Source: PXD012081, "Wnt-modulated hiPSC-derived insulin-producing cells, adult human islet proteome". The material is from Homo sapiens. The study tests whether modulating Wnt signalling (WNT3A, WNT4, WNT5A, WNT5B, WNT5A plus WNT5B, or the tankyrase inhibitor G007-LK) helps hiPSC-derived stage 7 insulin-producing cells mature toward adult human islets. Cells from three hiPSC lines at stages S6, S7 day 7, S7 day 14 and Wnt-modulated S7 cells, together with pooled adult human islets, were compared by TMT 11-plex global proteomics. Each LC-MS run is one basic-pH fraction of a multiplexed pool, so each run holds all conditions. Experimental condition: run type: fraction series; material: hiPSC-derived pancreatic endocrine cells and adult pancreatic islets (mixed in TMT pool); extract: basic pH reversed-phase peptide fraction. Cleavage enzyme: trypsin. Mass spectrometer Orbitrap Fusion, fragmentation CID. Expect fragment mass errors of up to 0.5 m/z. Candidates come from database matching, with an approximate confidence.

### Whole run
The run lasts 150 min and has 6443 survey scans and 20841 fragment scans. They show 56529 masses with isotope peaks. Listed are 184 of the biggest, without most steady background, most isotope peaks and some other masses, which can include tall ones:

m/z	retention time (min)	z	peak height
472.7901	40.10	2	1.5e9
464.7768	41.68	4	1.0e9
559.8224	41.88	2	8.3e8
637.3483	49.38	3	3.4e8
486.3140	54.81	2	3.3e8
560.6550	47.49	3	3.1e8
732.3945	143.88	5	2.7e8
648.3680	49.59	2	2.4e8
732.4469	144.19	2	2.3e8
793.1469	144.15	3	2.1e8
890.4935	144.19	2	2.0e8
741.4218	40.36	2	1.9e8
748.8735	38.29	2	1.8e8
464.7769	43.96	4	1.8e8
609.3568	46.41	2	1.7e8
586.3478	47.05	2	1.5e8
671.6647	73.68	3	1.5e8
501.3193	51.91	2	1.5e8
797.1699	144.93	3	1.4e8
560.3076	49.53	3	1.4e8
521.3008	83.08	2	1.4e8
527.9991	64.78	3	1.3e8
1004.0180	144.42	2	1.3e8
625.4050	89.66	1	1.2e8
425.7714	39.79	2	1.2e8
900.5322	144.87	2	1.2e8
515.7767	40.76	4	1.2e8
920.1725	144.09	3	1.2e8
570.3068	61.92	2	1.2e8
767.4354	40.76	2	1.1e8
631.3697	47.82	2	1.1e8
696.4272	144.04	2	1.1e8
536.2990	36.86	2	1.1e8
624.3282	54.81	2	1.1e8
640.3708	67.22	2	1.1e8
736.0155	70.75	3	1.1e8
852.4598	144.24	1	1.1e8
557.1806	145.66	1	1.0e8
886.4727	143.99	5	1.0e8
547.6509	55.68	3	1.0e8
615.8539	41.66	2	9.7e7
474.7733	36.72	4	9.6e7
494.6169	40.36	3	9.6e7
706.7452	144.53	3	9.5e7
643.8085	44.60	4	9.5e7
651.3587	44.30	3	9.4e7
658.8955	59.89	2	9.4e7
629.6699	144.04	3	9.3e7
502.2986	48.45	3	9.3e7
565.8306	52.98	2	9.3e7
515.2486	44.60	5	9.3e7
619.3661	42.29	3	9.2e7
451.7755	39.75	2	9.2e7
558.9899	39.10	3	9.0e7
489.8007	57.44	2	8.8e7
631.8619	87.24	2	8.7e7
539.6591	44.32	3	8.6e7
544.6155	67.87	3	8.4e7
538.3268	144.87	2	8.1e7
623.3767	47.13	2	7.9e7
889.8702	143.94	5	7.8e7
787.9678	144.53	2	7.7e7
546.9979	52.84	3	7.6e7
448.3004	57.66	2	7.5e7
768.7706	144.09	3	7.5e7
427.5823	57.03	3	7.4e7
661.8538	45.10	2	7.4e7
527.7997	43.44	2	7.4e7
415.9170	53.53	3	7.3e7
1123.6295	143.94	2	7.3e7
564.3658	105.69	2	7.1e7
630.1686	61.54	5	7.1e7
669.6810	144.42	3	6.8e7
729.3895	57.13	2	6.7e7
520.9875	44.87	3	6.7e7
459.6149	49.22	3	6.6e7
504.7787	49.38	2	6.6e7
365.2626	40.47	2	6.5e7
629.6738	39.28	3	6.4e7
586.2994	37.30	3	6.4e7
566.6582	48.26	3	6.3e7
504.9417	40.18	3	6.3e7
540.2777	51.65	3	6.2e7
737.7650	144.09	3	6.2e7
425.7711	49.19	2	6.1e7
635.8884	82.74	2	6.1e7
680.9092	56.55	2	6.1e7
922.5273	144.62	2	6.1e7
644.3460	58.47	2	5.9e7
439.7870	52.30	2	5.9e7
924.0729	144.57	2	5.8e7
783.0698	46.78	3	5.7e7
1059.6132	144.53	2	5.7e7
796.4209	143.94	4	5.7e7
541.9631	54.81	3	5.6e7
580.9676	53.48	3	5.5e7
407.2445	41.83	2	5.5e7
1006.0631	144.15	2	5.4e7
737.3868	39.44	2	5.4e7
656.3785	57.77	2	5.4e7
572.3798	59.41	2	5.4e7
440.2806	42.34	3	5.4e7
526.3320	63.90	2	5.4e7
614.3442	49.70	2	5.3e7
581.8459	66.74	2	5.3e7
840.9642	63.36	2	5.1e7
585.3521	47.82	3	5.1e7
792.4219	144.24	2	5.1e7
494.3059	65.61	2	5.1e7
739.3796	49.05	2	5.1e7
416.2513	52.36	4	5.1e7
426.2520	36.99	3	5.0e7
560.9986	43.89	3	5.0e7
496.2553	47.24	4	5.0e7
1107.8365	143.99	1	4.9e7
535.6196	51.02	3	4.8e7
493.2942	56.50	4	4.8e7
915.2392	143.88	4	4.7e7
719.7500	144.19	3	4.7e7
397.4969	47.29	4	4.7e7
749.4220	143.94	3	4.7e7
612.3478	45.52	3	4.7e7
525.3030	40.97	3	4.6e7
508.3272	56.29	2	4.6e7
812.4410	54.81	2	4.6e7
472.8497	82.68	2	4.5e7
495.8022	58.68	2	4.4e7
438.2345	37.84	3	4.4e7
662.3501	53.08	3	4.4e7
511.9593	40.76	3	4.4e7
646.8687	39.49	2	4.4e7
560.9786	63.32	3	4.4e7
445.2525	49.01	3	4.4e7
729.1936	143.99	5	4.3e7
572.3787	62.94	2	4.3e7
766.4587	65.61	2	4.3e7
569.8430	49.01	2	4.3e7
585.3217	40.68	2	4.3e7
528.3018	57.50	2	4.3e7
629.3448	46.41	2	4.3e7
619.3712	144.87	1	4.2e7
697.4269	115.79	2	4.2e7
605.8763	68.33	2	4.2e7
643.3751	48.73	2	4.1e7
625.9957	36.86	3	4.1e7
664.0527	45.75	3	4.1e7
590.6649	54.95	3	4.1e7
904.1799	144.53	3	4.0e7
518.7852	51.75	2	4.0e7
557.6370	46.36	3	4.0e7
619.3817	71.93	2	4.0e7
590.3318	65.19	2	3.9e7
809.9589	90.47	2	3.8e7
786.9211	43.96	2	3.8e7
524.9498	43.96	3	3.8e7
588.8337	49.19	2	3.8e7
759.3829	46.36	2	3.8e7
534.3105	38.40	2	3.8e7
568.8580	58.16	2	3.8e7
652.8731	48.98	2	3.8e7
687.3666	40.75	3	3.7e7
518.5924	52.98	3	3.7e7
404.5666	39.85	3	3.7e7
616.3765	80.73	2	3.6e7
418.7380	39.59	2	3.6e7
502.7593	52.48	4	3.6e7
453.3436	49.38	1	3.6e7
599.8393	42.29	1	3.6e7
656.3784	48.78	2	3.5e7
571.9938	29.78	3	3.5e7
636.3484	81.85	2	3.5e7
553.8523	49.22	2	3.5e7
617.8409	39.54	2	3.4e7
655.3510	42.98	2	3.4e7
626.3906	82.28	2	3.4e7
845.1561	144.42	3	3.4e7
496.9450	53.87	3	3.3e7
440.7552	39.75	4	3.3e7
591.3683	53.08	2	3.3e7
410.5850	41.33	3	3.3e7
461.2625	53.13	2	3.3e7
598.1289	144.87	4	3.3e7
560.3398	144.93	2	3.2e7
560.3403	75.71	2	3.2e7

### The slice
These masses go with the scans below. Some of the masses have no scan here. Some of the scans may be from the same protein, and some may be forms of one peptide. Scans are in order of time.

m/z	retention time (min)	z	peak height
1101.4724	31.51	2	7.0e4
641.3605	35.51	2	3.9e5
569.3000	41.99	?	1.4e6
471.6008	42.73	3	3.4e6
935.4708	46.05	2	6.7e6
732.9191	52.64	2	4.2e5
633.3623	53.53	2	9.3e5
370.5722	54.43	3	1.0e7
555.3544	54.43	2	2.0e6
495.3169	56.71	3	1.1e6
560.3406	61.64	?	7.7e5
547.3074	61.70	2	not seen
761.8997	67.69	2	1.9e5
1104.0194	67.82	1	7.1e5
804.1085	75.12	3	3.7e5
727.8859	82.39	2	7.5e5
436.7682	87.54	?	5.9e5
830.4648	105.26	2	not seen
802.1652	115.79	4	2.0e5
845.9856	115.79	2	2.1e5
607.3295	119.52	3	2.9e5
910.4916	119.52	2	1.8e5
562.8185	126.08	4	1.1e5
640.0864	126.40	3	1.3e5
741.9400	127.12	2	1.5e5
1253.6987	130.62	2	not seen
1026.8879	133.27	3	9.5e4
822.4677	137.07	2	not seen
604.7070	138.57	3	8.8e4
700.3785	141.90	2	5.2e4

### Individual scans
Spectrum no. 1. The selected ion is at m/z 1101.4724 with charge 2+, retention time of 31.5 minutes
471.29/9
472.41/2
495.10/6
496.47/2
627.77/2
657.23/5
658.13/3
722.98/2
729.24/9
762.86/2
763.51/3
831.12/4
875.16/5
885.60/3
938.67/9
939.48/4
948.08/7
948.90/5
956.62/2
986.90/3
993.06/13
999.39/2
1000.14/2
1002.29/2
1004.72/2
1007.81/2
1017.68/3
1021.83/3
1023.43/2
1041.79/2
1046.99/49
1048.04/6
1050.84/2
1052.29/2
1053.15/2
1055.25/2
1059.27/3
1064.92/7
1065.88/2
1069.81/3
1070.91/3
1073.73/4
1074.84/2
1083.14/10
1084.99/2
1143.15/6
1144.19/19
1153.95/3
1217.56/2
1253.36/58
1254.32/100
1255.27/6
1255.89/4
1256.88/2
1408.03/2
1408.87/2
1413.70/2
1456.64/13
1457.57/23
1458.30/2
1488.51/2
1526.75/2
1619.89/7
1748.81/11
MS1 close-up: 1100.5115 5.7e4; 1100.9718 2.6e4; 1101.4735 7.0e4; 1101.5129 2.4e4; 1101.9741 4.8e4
Annotated peaks: none made
Peptide call: unknown

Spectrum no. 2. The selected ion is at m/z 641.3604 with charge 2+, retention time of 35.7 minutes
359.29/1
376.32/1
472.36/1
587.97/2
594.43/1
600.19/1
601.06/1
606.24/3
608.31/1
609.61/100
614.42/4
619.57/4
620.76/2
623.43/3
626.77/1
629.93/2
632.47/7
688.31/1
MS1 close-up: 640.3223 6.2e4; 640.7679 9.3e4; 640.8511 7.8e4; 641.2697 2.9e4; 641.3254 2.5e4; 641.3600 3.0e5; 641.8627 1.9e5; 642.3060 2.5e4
Annotated peaks: 632.47 p-H2O++
Peptide call: [TMT6plex]-EISEAM[Oxidation]K[TMT6plex] [0.80] / [TMT6plex]-EEISSMK[TMT6plex] [0.10]
Another sequence also explains some of the peaks.
Protein: Kinetochore-associated protein NSL1 homolog (NSL1, Q96IY1), if the peptide is right

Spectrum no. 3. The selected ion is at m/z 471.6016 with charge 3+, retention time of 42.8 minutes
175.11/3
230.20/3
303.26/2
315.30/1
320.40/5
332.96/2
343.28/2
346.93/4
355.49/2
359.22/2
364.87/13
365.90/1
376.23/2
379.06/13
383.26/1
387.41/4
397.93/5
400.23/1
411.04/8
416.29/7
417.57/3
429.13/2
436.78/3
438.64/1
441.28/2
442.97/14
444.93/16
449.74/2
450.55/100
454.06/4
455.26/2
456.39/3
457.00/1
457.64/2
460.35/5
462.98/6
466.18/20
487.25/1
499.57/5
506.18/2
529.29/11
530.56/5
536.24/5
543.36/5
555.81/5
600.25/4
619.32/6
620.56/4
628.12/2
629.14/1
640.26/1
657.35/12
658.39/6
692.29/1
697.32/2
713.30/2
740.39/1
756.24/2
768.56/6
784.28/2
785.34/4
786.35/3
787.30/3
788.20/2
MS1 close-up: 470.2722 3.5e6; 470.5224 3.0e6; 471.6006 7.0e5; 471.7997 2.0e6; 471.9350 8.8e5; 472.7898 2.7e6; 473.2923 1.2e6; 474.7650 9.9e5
Annotated peaks: 175.11 y1, 416.29 y3, 529.29 y4, 657.35 y5, 397.93 y6++, 619.32 b3, 756.24 b4, 379.06 b4++, 442.97 b5++, 555.81 b7++, 658.39 y5 isotope
Peptide call: [TMT6plex]-EM[Oxidation]LHQIIQR [0.99]
Protein: Tumor necrosis factor alpha-induced protein 8 (TNFAIP8, O95379)

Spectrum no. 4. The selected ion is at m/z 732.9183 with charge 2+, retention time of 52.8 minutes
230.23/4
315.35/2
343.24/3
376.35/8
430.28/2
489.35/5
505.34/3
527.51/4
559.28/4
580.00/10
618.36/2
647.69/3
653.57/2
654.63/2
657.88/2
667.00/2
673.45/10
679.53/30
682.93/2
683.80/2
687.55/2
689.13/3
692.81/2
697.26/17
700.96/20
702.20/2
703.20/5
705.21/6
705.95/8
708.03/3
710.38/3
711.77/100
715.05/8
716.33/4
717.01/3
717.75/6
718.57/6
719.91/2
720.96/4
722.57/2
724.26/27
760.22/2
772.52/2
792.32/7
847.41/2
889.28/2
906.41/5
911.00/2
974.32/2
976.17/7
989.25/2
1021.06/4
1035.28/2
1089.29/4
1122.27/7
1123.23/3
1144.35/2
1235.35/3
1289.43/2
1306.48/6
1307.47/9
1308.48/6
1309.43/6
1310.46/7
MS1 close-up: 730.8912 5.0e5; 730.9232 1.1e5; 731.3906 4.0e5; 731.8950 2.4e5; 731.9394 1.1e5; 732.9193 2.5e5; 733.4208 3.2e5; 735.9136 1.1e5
Annotated peaks: 376.35 y1, 489.35 y2, 618.36 y3, 705.21 y4, 792.32 y5, 906.41 y6, 343.24 b1, 430.28 b2, 559.28 b3, 673.45 b4, 760.22 b5, 847.41 b6, 1089.29 b8
Peptide call: [TMT6plex]-LSENSSEIK[TMT6plex] [0.99]
Protein: Vacuolar protein sorting-associated protein 8 homolog (VPS8, Q8N3P4)

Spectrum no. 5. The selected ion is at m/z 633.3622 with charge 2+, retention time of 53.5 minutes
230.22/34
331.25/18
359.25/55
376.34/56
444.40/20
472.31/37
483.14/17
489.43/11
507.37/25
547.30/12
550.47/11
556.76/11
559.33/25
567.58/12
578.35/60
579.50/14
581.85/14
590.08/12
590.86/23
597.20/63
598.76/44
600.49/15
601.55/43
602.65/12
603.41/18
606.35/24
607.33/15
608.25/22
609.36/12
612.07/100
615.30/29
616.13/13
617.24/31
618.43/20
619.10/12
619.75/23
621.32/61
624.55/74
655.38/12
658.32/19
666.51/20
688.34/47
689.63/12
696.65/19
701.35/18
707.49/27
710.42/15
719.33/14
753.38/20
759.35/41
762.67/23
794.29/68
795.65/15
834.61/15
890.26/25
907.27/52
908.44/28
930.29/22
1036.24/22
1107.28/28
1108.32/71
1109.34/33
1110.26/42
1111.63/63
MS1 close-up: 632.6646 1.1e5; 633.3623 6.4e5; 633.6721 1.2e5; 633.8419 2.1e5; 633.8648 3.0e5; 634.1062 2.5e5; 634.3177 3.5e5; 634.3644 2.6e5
Annotated peaks: 376.34 y1, 507.37 y2, 578.35 y3, 707.49 y4, 794.29 y5, 359.25 b1, 472.31 b2, 559.33 b3, 688.34 b4, 759.35 b5, 331.25 a1, 444.40 a2, 624.55 p-H2O++, 579.50 y3 isotope
Peptide call: [TMT6plex]-EISEAMK[TMT6plex] [0.99]
Protein: Kinetochore-associated protein NSL1 homolog (NSL1, Q96IY1)

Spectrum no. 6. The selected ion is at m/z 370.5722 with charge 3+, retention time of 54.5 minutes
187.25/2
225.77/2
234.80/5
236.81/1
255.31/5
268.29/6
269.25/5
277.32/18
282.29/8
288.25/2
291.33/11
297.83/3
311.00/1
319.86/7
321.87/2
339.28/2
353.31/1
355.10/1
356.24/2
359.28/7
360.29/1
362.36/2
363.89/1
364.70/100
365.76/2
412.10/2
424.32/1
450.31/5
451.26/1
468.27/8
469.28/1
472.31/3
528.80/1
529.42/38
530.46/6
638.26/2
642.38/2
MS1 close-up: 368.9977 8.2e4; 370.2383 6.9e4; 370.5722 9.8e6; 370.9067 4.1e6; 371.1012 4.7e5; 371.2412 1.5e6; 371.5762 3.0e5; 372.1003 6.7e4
Annotated peaks: 288.25 y2, 359.28 y3, 472.31 y4, 529.42 y5, 234.80 b2++, 291.33 b3++, 638.26 b4, 319.86 b4++, 450.31 b2-H2O, 282.29 b3-H2O++, 339.28 a1, 364.70 p-H2O+++, 360.29 y3 isotope, 451.26 b2-H2O isotope, 530.46 y5 isotope
Peptide call: [TMT6plex]-HTLGLALR [0.98]
Protein: Protein disulfide-isomerase A2 (PDIA2, Q13087)

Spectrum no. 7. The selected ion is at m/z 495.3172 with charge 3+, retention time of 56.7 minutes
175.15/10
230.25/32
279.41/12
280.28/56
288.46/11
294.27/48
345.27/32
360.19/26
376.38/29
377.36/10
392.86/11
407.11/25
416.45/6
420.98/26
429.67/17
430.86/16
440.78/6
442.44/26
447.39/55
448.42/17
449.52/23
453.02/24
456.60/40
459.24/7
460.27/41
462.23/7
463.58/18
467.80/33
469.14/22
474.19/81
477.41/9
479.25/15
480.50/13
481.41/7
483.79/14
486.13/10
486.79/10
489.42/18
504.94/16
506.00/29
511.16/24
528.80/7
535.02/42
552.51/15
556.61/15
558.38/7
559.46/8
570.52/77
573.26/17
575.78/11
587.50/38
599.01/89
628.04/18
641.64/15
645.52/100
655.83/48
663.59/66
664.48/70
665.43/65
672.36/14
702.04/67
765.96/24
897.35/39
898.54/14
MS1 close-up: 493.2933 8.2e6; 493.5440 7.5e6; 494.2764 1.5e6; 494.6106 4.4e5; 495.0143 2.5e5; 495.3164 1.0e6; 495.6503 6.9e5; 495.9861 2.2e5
Annotated peaks: 175.15 y1, 345.27 y3, 474.19 y4, 573.26 y5, 672.36 y6, 897.35 y8, 449.52 y8++, 587.50 b1, 294.27 b1++, 407.11 b3++, 456.60 b4++, 506.00 b5++, 570.52 b6++, 599.01 b7++, 655.83 b8++, 559.46 a1, 489.42 p-H2O+++, 898.54 y8 isotope
Peptide call: [TMT6plex]-K[TMT6plex]PQVVEGLR [0.99]
Protein: E3 ubiquitin-protein ligase HERC2 (HERC2, O95714)

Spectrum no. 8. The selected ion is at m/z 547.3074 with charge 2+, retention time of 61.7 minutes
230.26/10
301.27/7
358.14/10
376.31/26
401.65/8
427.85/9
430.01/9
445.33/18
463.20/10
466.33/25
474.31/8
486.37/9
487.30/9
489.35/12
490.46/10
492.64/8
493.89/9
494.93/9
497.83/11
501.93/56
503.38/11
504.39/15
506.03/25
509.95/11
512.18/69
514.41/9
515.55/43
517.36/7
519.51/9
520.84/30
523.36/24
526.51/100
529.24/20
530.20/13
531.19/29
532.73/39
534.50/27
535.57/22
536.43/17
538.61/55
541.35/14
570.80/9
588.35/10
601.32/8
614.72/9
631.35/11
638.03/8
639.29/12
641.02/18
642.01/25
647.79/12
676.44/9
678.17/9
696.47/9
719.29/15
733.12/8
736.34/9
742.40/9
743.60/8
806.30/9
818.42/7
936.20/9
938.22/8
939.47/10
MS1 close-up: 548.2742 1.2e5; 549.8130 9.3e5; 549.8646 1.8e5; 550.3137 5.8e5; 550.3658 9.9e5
Annotated peaks: 736.34 y6, 358.14 b1, 489.35 b2, 588.35 b3, 719.29 b4, 806.30 b5, 538.61 p-H2O++
Peptide call: [TMT6plex]-QMVMSLR [0.90]
Protein: E3 SUMO-protein ligase PIAS1 (PIAS1, O75925)

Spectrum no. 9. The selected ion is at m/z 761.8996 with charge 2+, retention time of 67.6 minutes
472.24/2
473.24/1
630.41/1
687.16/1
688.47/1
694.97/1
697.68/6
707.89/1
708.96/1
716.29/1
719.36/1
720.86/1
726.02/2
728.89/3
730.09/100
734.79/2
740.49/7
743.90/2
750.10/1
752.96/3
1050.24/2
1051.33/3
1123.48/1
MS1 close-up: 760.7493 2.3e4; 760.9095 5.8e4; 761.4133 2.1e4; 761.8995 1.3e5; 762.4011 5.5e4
Annotated peaks: 752.96 p-H2O++
Peptide call: [TMT6plex]-AVTEM[Oxidation]LQLC[Carbamidomethyl]GR [0.60]
Protein: Kinetochore-associated protein NSL1 homolog (NSL1, Q96IY1), if the peptide is right

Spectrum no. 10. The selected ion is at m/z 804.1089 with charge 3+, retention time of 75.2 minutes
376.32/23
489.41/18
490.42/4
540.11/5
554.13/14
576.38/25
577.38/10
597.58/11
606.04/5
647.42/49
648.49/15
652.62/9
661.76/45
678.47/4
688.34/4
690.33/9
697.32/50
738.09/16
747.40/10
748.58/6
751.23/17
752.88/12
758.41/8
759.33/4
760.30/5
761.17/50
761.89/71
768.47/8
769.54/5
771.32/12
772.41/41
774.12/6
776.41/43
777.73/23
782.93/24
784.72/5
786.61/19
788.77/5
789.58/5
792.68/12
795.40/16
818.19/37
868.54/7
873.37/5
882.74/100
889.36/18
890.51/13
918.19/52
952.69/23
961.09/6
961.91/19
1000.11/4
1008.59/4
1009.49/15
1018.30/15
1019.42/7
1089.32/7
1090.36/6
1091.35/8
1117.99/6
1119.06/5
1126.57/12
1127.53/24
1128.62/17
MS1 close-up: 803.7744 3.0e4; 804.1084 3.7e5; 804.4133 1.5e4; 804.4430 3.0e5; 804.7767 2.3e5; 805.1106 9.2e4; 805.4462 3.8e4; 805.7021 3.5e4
Annotated peaks: 376.32 y1, 576.38 y3, 647.42 y4, 776.41 y5, 554.13 b5++, 597.58 b6++, 661.76 b7++, 697.32 b8++, 761.17 b9++, 818.19 b10++, 882.74 b11++, 918.19 b12++, 961.91 b13++, 1018.30 b14++, 758.41 y5-H2O, 952.69 b13-H2O++, 489.41 y2 or b4++, 752.88 b9-NH3++ or b9-H2O++, 1009.49 b14-NH3++ or b14-H2O++, 577.38 y3 isotope, 648.49 y4 isotope, 759.33 y5-H2O isotope
Peptide call: [TMT6plex]-TK[TMT6plex]C[Carbamidomethyl]EESQAELEASLK[TMT6plex] [0.99]
Protein: Myosin-3 (MYH3, P11055)

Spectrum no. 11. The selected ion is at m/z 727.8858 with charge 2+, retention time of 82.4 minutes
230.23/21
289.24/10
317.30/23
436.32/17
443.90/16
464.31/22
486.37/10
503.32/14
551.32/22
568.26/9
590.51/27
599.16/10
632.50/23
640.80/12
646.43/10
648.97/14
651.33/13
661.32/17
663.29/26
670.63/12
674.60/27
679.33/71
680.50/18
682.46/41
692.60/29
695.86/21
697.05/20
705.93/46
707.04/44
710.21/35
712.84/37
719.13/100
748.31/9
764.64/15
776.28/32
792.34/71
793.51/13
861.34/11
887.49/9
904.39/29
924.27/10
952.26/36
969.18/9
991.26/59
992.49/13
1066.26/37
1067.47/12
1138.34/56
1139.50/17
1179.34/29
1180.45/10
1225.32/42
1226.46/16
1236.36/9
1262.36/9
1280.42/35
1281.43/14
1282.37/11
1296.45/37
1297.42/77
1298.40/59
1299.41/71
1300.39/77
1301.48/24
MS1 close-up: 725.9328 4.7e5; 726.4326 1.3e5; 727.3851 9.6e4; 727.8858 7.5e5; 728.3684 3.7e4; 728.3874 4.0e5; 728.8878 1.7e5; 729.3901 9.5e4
Annotated peaks: 503.32 y4, 663.29 y5, 776.28 y6, 904.39 y7, 991.26 y8, 1138.34 y9, 464.31 b2, 551.32 b3, 679.33 b4, 792.34 b5, 952.26 b6, 1066.26 b7, 1179.34 b8, 1280.42 b9, 661.32 b4-H2O, 1262.36 b9-H2O, 680.50 b4 isotope, 793.51 b5 isotope, 1139.50 y9 isotope, 1180.45 b8 isotope, 1281.43 b9 isotope
Peptide call: [TMT6plex]-SFSQLC[Carbamidomethyl]NLTR [0.99]
Protein: Zinc finger protein 189 (ZNF189, O75820)

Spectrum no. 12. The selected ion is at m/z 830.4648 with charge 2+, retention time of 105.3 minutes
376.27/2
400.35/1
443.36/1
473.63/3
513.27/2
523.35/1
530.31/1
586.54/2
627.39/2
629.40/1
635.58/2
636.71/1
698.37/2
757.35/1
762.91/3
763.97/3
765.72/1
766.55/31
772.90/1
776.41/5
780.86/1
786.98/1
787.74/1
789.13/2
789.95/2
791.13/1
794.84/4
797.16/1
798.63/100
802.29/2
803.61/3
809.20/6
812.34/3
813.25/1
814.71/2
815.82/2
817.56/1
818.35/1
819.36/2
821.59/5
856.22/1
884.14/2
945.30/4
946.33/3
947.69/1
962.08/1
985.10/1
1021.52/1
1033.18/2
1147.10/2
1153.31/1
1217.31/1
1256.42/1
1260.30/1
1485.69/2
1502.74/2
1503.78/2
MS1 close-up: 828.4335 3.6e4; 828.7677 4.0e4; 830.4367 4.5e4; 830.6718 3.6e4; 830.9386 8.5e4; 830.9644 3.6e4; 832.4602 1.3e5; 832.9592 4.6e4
Annotated peaks: 776.41 b5, 766.55 y4-NH3, 821.59 p-H2O++
Peptide call: [TMT6plex]-NVSVM[Oxidation]TM[Oxidation]IFK[TMT6plex] [0.99]
Protein: Translation initiation factor eIF2B subunit epsilon (EIF2B5, Q13144)

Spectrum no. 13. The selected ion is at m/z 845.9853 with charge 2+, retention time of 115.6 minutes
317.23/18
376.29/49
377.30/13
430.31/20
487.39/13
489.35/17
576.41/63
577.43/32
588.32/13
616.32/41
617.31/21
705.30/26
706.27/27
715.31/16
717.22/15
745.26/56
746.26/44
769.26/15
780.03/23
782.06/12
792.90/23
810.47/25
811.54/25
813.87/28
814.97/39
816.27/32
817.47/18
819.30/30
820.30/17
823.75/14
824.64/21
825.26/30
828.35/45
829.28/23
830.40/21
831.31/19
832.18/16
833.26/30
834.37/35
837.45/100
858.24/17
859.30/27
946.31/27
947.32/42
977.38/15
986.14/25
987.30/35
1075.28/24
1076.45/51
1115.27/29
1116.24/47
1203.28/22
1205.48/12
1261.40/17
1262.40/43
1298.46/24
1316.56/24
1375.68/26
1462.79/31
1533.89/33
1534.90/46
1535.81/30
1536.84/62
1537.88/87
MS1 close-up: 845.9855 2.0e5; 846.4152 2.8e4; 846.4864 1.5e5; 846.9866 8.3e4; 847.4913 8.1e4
Annotated peaks: 376.29 y1, 489.35 y2, 576.41 y3, 705.30 y4, 317.23 b1, 430.31 b2, 487.39 b3, 616.32 b4, 745.26 b5, 588.32 a4, 377.30 y1 isotope, 577.43 y3 isotope, 617.31 b4 isotope
Peptide call: [TMT6plex]-SLGEEIQESLK[TMT6plex] [0.99]
Protein: Nestin (NES, P48681)

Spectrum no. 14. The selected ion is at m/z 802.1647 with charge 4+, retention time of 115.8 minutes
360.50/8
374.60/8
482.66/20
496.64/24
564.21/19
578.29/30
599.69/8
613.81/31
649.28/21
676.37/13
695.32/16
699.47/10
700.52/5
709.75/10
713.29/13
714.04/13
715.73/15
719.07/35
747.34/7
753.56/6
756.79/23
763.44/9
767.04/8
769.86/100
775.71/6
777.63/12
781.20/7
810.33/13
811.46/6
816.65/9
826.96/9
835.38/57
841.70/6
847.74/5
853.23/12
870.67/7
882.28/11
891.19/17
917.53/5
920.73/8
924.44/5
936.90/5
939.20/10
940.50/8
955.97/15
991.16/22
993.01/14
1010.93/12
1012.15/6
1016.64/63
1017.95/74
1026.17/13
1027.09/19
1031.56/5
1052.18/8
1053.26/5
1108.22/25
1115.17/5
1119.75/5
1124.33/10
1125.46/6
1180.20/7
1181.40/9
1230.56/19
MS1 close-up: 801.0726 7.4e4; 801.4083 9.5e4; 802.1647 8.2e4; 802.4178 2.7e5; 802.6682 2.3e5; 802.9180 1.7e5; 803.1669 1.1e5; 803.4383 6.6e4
Annotated peaks: 810.33 y7, 939.20 y8, 769.86 y12++, 826.96 y13++, 891.19 y14++, 991.16 y16++, 1108.22 y18++, 1181.40 y19++, 1230.56 y20++, 747.34 b2, 496.64 b4++, 613.81 b6++, 777.63 b9++, 835.38 b10++, 676.37 b11+++, 695.32 b12+++, 719.07 b13+++, 756.79 b14+++, 816.65 a3, 649.28 y5-NH3 or b7++, 811.46 y7 isotope
Peptide call: [TMT6plex]-K[TMT6plex]C[Carbamidomethyl]PFYAAEQDK[TMT6plex]GALEGSSC[Carbamidomethyl]PFR [0.99]
Protein: Heme oxygenase 2 (HMOX2, P30519)

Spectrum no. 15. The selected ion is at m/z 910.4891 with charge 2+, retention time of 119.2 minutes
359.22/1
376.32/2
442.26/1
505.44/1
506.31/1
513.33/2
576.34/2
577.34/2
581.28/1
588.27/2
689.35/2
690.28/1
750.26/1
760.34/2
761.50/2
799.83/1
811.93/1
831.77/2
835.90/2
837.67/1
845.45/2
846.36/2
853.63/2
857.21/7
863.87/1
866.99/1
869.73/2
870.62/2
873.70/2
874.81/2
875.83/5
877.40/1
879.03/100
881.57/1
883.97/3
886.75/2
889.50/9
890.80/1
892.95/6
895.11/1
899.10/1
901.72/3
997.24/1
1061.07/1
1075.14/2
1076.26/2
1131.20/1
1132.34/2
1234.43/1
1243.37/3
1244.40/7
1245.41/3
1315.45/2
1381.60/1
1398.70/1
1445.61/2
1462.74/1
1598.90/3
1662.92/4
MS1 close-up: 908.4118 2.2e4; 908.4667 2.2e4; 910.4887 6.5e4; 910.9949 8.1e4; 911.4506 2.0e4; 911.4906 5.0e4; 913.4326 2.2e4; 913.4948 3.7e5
Annotated peaks: 376.32 y1, 576.34 y3, 760.34 y5, 889.50 y6, 1244.40 b9, 1245.41 b9 isotope
Peptide call: [TMT6plex]-EM[Oxidation]APAWEALAEK[TMT6plex] [0.90]
Protein: Protein disulfide-isomerase A2 (PDIA2, Q13087)

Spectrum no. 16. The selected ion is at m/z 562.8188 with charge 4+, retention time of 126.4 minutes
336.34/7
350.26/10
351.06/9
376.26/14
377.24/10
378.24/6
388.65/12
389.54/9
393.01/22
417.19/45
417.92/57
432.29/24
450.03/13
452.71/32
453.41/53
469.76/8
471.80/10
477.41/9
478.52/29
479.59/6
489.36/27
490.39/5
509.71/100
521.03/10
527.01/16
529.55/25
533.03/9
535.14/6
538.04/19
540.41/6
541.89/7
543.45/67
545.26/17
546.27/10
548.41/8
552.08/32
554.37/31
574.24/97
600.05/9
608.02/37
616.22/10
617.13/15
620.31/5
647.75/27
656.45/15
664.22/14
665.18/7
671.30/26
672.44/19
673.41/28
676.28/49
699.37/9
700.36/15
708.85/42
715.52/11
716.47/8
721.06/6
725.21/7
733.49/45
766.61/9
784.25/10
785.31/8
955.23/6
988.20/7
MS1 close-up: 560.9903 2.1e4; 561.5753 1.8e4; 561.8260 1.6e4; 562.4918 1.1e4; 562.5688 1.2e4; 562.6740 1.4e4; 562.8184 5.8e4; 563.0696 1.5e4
Annotated peaks: 376.26 y1, 620.31 y3, 417.19 y5++, 452.71 y6++, 574.24 y8++, 647.75 y9++, 676.28 y10++, 543.45 b3, 671.30 b4, 552.08 b8++, 616.22 b9++, 708.85 b11++
Peptide call: [TMT6plex]-ALEQLNGFELAGRPM[Oxidation]K[TMT6plex] [0.99]
Protein: RNA-binding protein 39 (RBM39, Q14498)

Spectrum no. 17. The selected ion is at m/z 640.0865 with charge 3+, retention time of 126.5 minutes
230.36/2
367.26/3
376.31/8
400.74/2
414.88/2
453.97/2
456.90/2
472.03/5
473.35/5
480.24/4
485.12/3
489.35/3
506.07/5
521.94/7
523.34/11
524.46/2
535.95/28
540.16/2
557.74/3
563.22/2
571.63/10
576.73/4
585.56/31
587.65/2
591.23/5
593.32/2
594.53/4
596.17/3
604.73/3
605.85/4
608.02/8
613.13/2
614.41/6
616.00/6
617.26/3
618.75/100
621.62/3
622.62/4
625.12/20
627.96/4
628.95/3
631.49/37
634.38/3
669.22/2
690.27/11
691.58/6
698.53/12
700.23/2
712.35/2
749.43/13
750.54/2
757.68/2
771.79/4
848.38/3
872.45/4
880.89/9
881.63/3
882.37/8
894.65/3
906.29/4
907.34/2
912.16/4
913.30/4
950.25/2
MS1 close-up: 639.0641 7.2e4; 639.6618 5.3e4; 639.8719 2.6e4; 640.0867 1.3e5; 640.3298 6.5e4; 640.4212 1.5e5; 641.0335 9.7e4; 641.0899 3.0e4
Annotated peaks: 376.31 y1, 523.34 y2, 749.43 y4, 535.95 b5++, 585.56 b6++, 698.53 b8++, 690.27 b8-NH3++, 524.46 y2 isotope, 750.54 y4 isotope
Peptide call: [TMT6plex]-K[TMT6plex]LQNQVLLFK[TMT6plex] [0.99]
Protein: Vacuolar protein sorting-associated protein 8 homolog (VPS8, Q8N3P4)

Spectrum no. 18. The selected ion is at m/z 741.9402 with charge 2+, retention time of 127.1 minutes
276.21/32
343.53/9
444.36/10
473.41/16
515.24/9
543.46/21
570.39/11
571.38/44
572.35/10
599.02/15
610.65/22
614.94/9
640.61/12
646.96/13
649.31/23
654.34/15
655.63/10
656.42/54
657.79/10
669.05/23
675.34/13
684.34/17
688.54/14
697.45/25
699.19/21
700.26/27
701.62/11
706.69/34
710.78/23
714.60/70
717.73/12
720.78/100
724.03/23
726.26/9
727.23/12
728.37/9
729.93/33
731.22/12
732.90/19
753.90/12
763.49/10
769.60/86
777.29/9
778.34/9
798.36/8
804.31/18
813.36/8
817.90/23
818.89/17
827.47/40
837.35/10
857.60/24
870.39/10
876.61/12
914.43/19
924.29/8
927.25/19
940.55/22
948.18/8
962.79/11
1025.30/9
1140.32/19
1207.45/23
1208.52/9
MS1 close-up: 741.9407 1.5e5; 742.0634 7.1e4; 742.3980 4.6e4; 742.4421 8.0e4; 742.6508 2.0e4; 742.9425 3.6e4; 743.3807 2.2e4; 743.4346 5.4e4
Annotated peaks: 276.21 y2, 714.60 y6, 827.47 y7, 940.55 y8, 444.36 b2, 543.46 b3, 656.42 b4, 769.60 b5, 732.90 p-H2O++
Peptide call: [TMT6plex]-LTVLIPPEDTR [0.99]
Protein: Kin of IRRE-like protein 1 (KIRREL1, Q96J84)

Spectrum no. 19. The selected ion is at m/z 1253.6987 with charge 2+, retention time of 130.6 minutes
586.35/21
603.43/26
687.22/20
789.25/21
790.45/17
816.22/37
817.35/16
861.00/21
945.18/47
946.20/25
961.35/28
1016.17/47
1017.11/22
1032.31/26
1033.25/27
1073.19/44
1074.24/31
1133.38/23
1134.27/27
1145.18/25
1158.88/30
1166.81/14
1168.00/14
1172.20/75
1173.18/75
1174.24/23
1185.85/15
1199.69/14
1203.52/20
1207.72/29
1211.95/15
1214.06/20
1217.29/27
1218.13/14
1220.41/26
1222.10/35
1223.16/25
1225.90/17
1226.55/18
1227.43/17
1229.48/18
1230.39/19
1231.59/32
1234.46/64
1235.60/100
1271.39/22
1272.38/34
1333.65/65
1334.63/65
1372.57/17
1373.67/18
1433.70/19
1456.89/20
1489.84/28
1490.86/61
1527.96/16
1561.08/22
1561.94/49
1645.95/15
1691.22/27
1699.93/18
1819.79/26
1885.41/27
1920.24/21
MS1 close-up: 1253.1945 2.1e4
Annotated peaks: 789.25 y5, 961.35 y7, 1032.31 y8, 1133.38 y9, 1234.46 y10, 1333.65 y11, 1489.84 y13, 687.22 b4, 816.22 b5, 945.18 b6, 1016.17 b7, 1073.19 b8, 1172.20 b9, 1271.39 b10, 1372.57 b11, 817.35 b5 isotope, 946.20 b6 isotope, 1017.11 b7 isotope, 1074.24 b8 isotope, 1334.63 y11 isotope, 1373.67 b11 isotope
Peptide call: [TMT6plex]-QVETEEAGVVTTATASVNLK[TMT6plex] isolated at M+1 [0.99]
Protein: PC4 and SFRS1-interacting protein (PSIP1, O75475)

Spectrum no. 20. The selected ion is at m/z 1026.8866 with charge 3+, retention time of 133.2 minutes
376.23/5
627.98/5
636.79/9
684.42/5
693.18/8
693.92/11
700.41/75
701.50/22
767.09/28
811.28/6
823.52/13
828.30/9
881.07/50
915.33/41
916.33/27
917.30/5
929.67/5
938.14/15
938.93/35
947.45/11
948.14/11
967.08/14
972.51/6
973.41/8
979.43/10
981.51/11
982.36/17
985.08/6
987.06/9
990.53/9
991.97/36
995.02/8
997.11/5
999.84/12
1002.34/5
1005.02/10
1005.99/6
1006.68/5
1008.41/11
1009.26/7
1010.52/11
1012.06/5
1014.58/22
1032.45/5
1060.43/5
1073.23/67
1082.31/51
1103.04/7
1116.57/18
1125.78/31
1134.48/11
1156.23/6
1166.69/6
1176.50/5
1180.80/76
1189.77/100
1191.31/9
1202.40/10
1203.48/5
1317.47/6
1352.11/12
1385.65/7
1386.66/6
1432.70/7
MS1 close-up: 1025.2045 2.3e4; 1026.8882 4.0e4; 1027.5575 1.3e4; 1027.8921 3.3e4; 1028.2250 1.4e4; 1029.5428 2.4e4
Annotated peaks: 376.23 y1, 700.41 y4, 828.30 y5, 915.33 y6, 1014.58 y7, 1432.70 y11, 636.79 b7++, 1385.65 b8, 767.09 b9++, 823.52 b10++, 881.07 b11++, 938.93 b12++, 982.36 b13++, 1032.45 b14++, 1082.31 b15++, 1125.78 b16++, 1189.77 b17++, 1352.11 b20++, 929.67 b12-H2O++, 1073.23 b15-H2O++, 1116.57 b16-H2O++, 1180.80 b17-H2O++, 973.41 b13-NH3++ or b13-H2O++, 701.50 y4 isotope, 916.33 y6 isotope, 1386.66 b8 isotope
Peptide call: [TMT6plex]-K[TMT6plex]YSSC[Carbamidomethyl]STIFLDDSTVSQPNLK[TMT6plex] isolated at M+1 [0.99]
Protein: Cyclin-Y (CCNY, Q8ND76)

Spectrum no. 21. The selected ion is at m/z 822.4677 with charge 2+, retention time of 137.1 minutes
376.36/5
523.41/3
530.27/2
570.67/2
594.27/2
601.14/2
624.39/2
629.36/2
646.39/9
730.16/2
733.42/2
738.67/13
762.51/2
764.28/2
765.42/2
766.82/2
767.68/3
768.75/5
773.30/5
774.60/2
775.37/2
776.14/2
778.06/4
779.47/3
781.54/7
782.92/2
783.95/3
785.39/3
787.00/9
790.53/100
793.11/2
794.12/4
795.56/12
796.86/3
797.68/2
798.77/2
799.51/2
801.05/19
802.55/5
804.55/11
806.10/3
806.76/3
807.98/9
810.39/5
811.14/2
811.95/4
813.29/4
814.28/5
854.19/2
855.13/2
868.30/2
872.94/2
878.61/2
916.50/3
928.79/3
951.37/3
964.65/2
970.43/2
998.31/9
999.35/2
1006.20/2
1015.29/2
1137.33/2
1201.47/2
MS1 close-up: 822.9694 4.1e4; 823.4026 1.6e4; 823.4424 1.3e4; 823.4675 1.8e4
Annotated peaks: 376.36 y1, 523.41 y2, 629.36 b4
Peptide call: [TMT6plex]-NVSVM[Oxidation]TMIFK[TMT6plex] [0.80] / [TMT6plex]-NVSVMTM[Oxidation]IFK[TMT6plex] [0.05]
The fragments leave the site open.
Protein: Translation initiation factor eIF2B subunit epsilon (EIF2B5, Q13144)

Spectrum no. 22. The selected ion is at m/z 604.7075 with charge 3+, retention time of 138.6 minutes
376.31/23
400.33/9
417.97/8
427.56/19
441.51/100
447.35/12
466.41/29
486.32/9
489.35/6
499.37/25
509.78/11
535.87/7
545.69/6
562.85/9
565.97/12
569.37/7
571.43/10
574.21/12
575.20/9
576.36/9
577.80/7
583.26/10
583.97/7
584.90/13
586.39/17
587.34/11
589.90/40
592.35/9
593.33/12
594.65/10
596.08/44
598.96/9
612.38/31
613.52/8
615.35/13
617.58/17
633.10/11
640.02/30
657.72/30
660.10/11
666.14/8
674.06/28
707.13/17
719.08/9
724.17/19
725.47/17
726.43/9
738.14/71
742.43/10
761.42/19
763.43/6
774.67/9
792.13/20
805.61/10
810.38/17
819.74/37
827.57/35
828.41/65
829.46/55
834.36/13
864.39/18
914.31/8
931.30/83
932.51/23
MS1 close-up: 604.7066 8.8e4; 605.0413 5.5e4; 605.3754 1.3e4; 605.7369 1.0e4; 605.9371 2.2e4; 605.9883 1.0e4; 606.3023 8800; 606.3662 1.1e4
Annotated peaks: 666.14 y5, 834.36 y7, 417.97 y7++, 931.30 y8, 657.72 y11++, 707.13 y12++, 763.43 y13++, 400.33 b2, 499.37 b3, 612.38 b4, 725.47 b5, 441.51 b6++, 617.58 b10++, 674.06 b11++, 738.14 b12++, 819.74 b13++, 466.41 y8++ or y3, 598.96 p-H2O+++, 613.52 b4 isotope, 726.43 b5 isotope
Peptide call: [TMT6plex]-GLVLLRPPASLQYR [0.99]
Protein: Ribonucleases P/MRP protein subunit POP1 (POP1, Q99575)

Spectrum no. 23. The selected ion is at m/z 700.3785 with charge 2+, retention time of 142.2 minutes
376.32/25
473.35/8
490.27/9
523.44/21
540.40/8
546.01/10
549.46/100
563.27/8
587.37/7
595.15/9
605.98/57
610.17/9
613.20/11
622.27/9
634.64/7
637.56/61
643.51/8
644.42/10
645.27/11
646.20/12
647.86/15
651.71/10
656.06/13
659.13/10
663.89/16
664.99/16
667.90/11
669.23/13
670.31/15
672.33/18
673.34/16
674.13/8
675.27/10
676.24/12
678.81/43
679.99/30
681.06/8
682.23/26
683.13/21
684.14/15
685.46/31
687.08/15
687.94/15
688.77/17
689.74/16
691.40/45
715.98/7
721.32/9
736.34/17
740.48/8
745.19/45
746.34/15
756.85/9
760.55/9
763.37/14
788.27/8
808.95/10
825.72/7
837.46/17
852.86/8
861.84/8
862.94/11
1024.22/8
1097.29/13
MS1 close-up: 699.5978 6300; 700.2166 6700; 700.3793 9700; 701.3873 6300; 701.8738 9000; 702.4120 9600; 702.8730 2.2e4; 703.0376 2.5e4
Annotated peaks: 376.32 y1, 523.44 y2, 637.56 y3, 736.34 y4, 837.46 y5, 549.46 y7++, 605.98 y8++, 563.27 b4, 763.37 b6, 646.20 b5-H2O, 691.40 p-H2O++
Peptide call: [Acetyl]-M[Oxidation]LPYTVNFK[TMT6plex] [0.99]
Protein: WD repeat-containing protein 11 (WDR11, Q9BZH6)

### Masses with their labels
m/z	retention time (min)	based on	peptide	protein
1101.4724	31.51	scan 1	no label	-
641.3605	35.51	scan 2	[TMT6plex]-EISEAM[Oxidation]K[TMT6plex] (uncertain)	NSL1, if the peptide is right
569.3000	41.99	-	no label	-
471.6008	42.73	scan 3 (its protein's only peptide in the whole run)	[TMT6plex]-EM[Oxidation]LHQIIQR	TNFAIP8 (rests on one peptide)
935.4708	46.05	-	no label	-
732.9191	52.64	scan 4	[TMT6plex]-LSENSSEIK[TMT6plex]	VPS8
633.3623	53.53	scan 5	[TMT6plex]-EISEAMK[TMT6plex]	NSL1
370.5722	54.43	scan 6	[TMT6plex]-HTLGLALR	PDIA2
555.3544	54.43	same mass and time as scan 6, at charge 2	[TMT6plex]-HTLGLALR	PDIA2
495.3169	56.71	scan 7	[TMT6plex]-K[TMT6plex]PQVVEGLR	HERC2
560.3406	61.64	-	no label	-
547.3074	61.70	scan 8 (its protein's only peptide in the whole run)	[TMT6plex]-QMVMSLR	PIAS1 (rests on one peptide)
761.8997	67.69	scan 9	[TMT6plex]-AVTEM[Oxidation]LQLC[Carbamidomethyl]GR (uncertain)	NSL1, if the peptide is right
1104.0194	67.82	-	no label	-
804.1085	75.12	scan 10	[TMT6plex]-TK[TMT6plex]C[Carbamidomethyl]EESQAELEASLK[TMT6plex]	MYH3
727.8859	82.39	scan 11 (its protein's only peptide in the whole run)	[TMT6plex]-SFSQLC[Carbamidomethyl]NLTR	ZNF189 (rests on one peptide)
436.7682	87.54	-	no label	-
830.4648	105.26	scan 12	[TMT6plex]-NVSVM[Oxidation]TM[Oxidation]IFK[TMT6plex]	EIF2B5
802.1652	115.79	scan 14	[TMT6plex]-K[TMT6plex]C[Carbamidomethyl]PFYAAEQDK[TMT6plex]GALEGSSC[Carbamidomethyl]PFR	HMOX2
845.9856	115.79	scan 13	[TMT6plex]-SLGEEIQESLK[TMT6plex]	NES
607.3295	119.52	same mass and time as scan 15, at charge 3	[TMT6plex]-EM[Oxidation]APAWEALAEK[TMT6plex]	PDIA2
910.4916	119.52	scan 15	[TMT6plex]-EM[Oxidation]APAWEALAEK[TMT6plex]	PDIA2
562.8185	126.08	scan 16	[TMT6plex]-ALEQLNGFELAGRPM[Oxidation]K[TMT6plex]	RBM39
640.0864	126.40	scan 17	[TMT6plex]-K[TMT6plex]LQNQVLLFK[TMT6plex]	VPS8
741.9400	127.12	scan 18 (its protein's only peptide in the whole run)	[TMT6plex]-LTVLIPPEDTR	KIRREL1 (rests on one peptide)
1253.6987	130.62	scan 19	[TMT6plex]-QVETEEAGVVTTATASVNLK[TMT6plex] isolated at M+1	PSIP1
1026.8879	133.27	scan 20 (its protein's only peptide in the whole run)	[TMT6plex]-K[TMT6plex]YSSC[Carbamidomethyl]STIFLDDSTVSQPNLK[TMT6plex] isolated at M+1	CCNY (rests on one peptide)
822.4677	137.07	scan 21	[TMT6plex]-NVSVM[Oxidation]TMIFK[TMT6plex] (site uncertain)	EIF2B5
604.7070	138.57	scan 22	[TMT6plex]-GLVLLRPPASLQYR	POP1
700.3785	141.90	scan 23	[Acetyl]-M[Oxidation]LPYTVNFK[TMT6plex]	WDR11

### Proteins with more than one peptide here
- Scans 4 and 17: 2 peptides of Vacuolar protein sorting-associated protein 8 homolog (VPS8, Q8N3P4). These scans cover residues 994-1003 and 1318-1326 of its 1428 residues.
- Scans 6 and 15: 2 peptides of Protein disulfide-isomerase A2 (PDIA2, Q13087). These scans cover residues 50-57 and 423-434 of its 525 residues.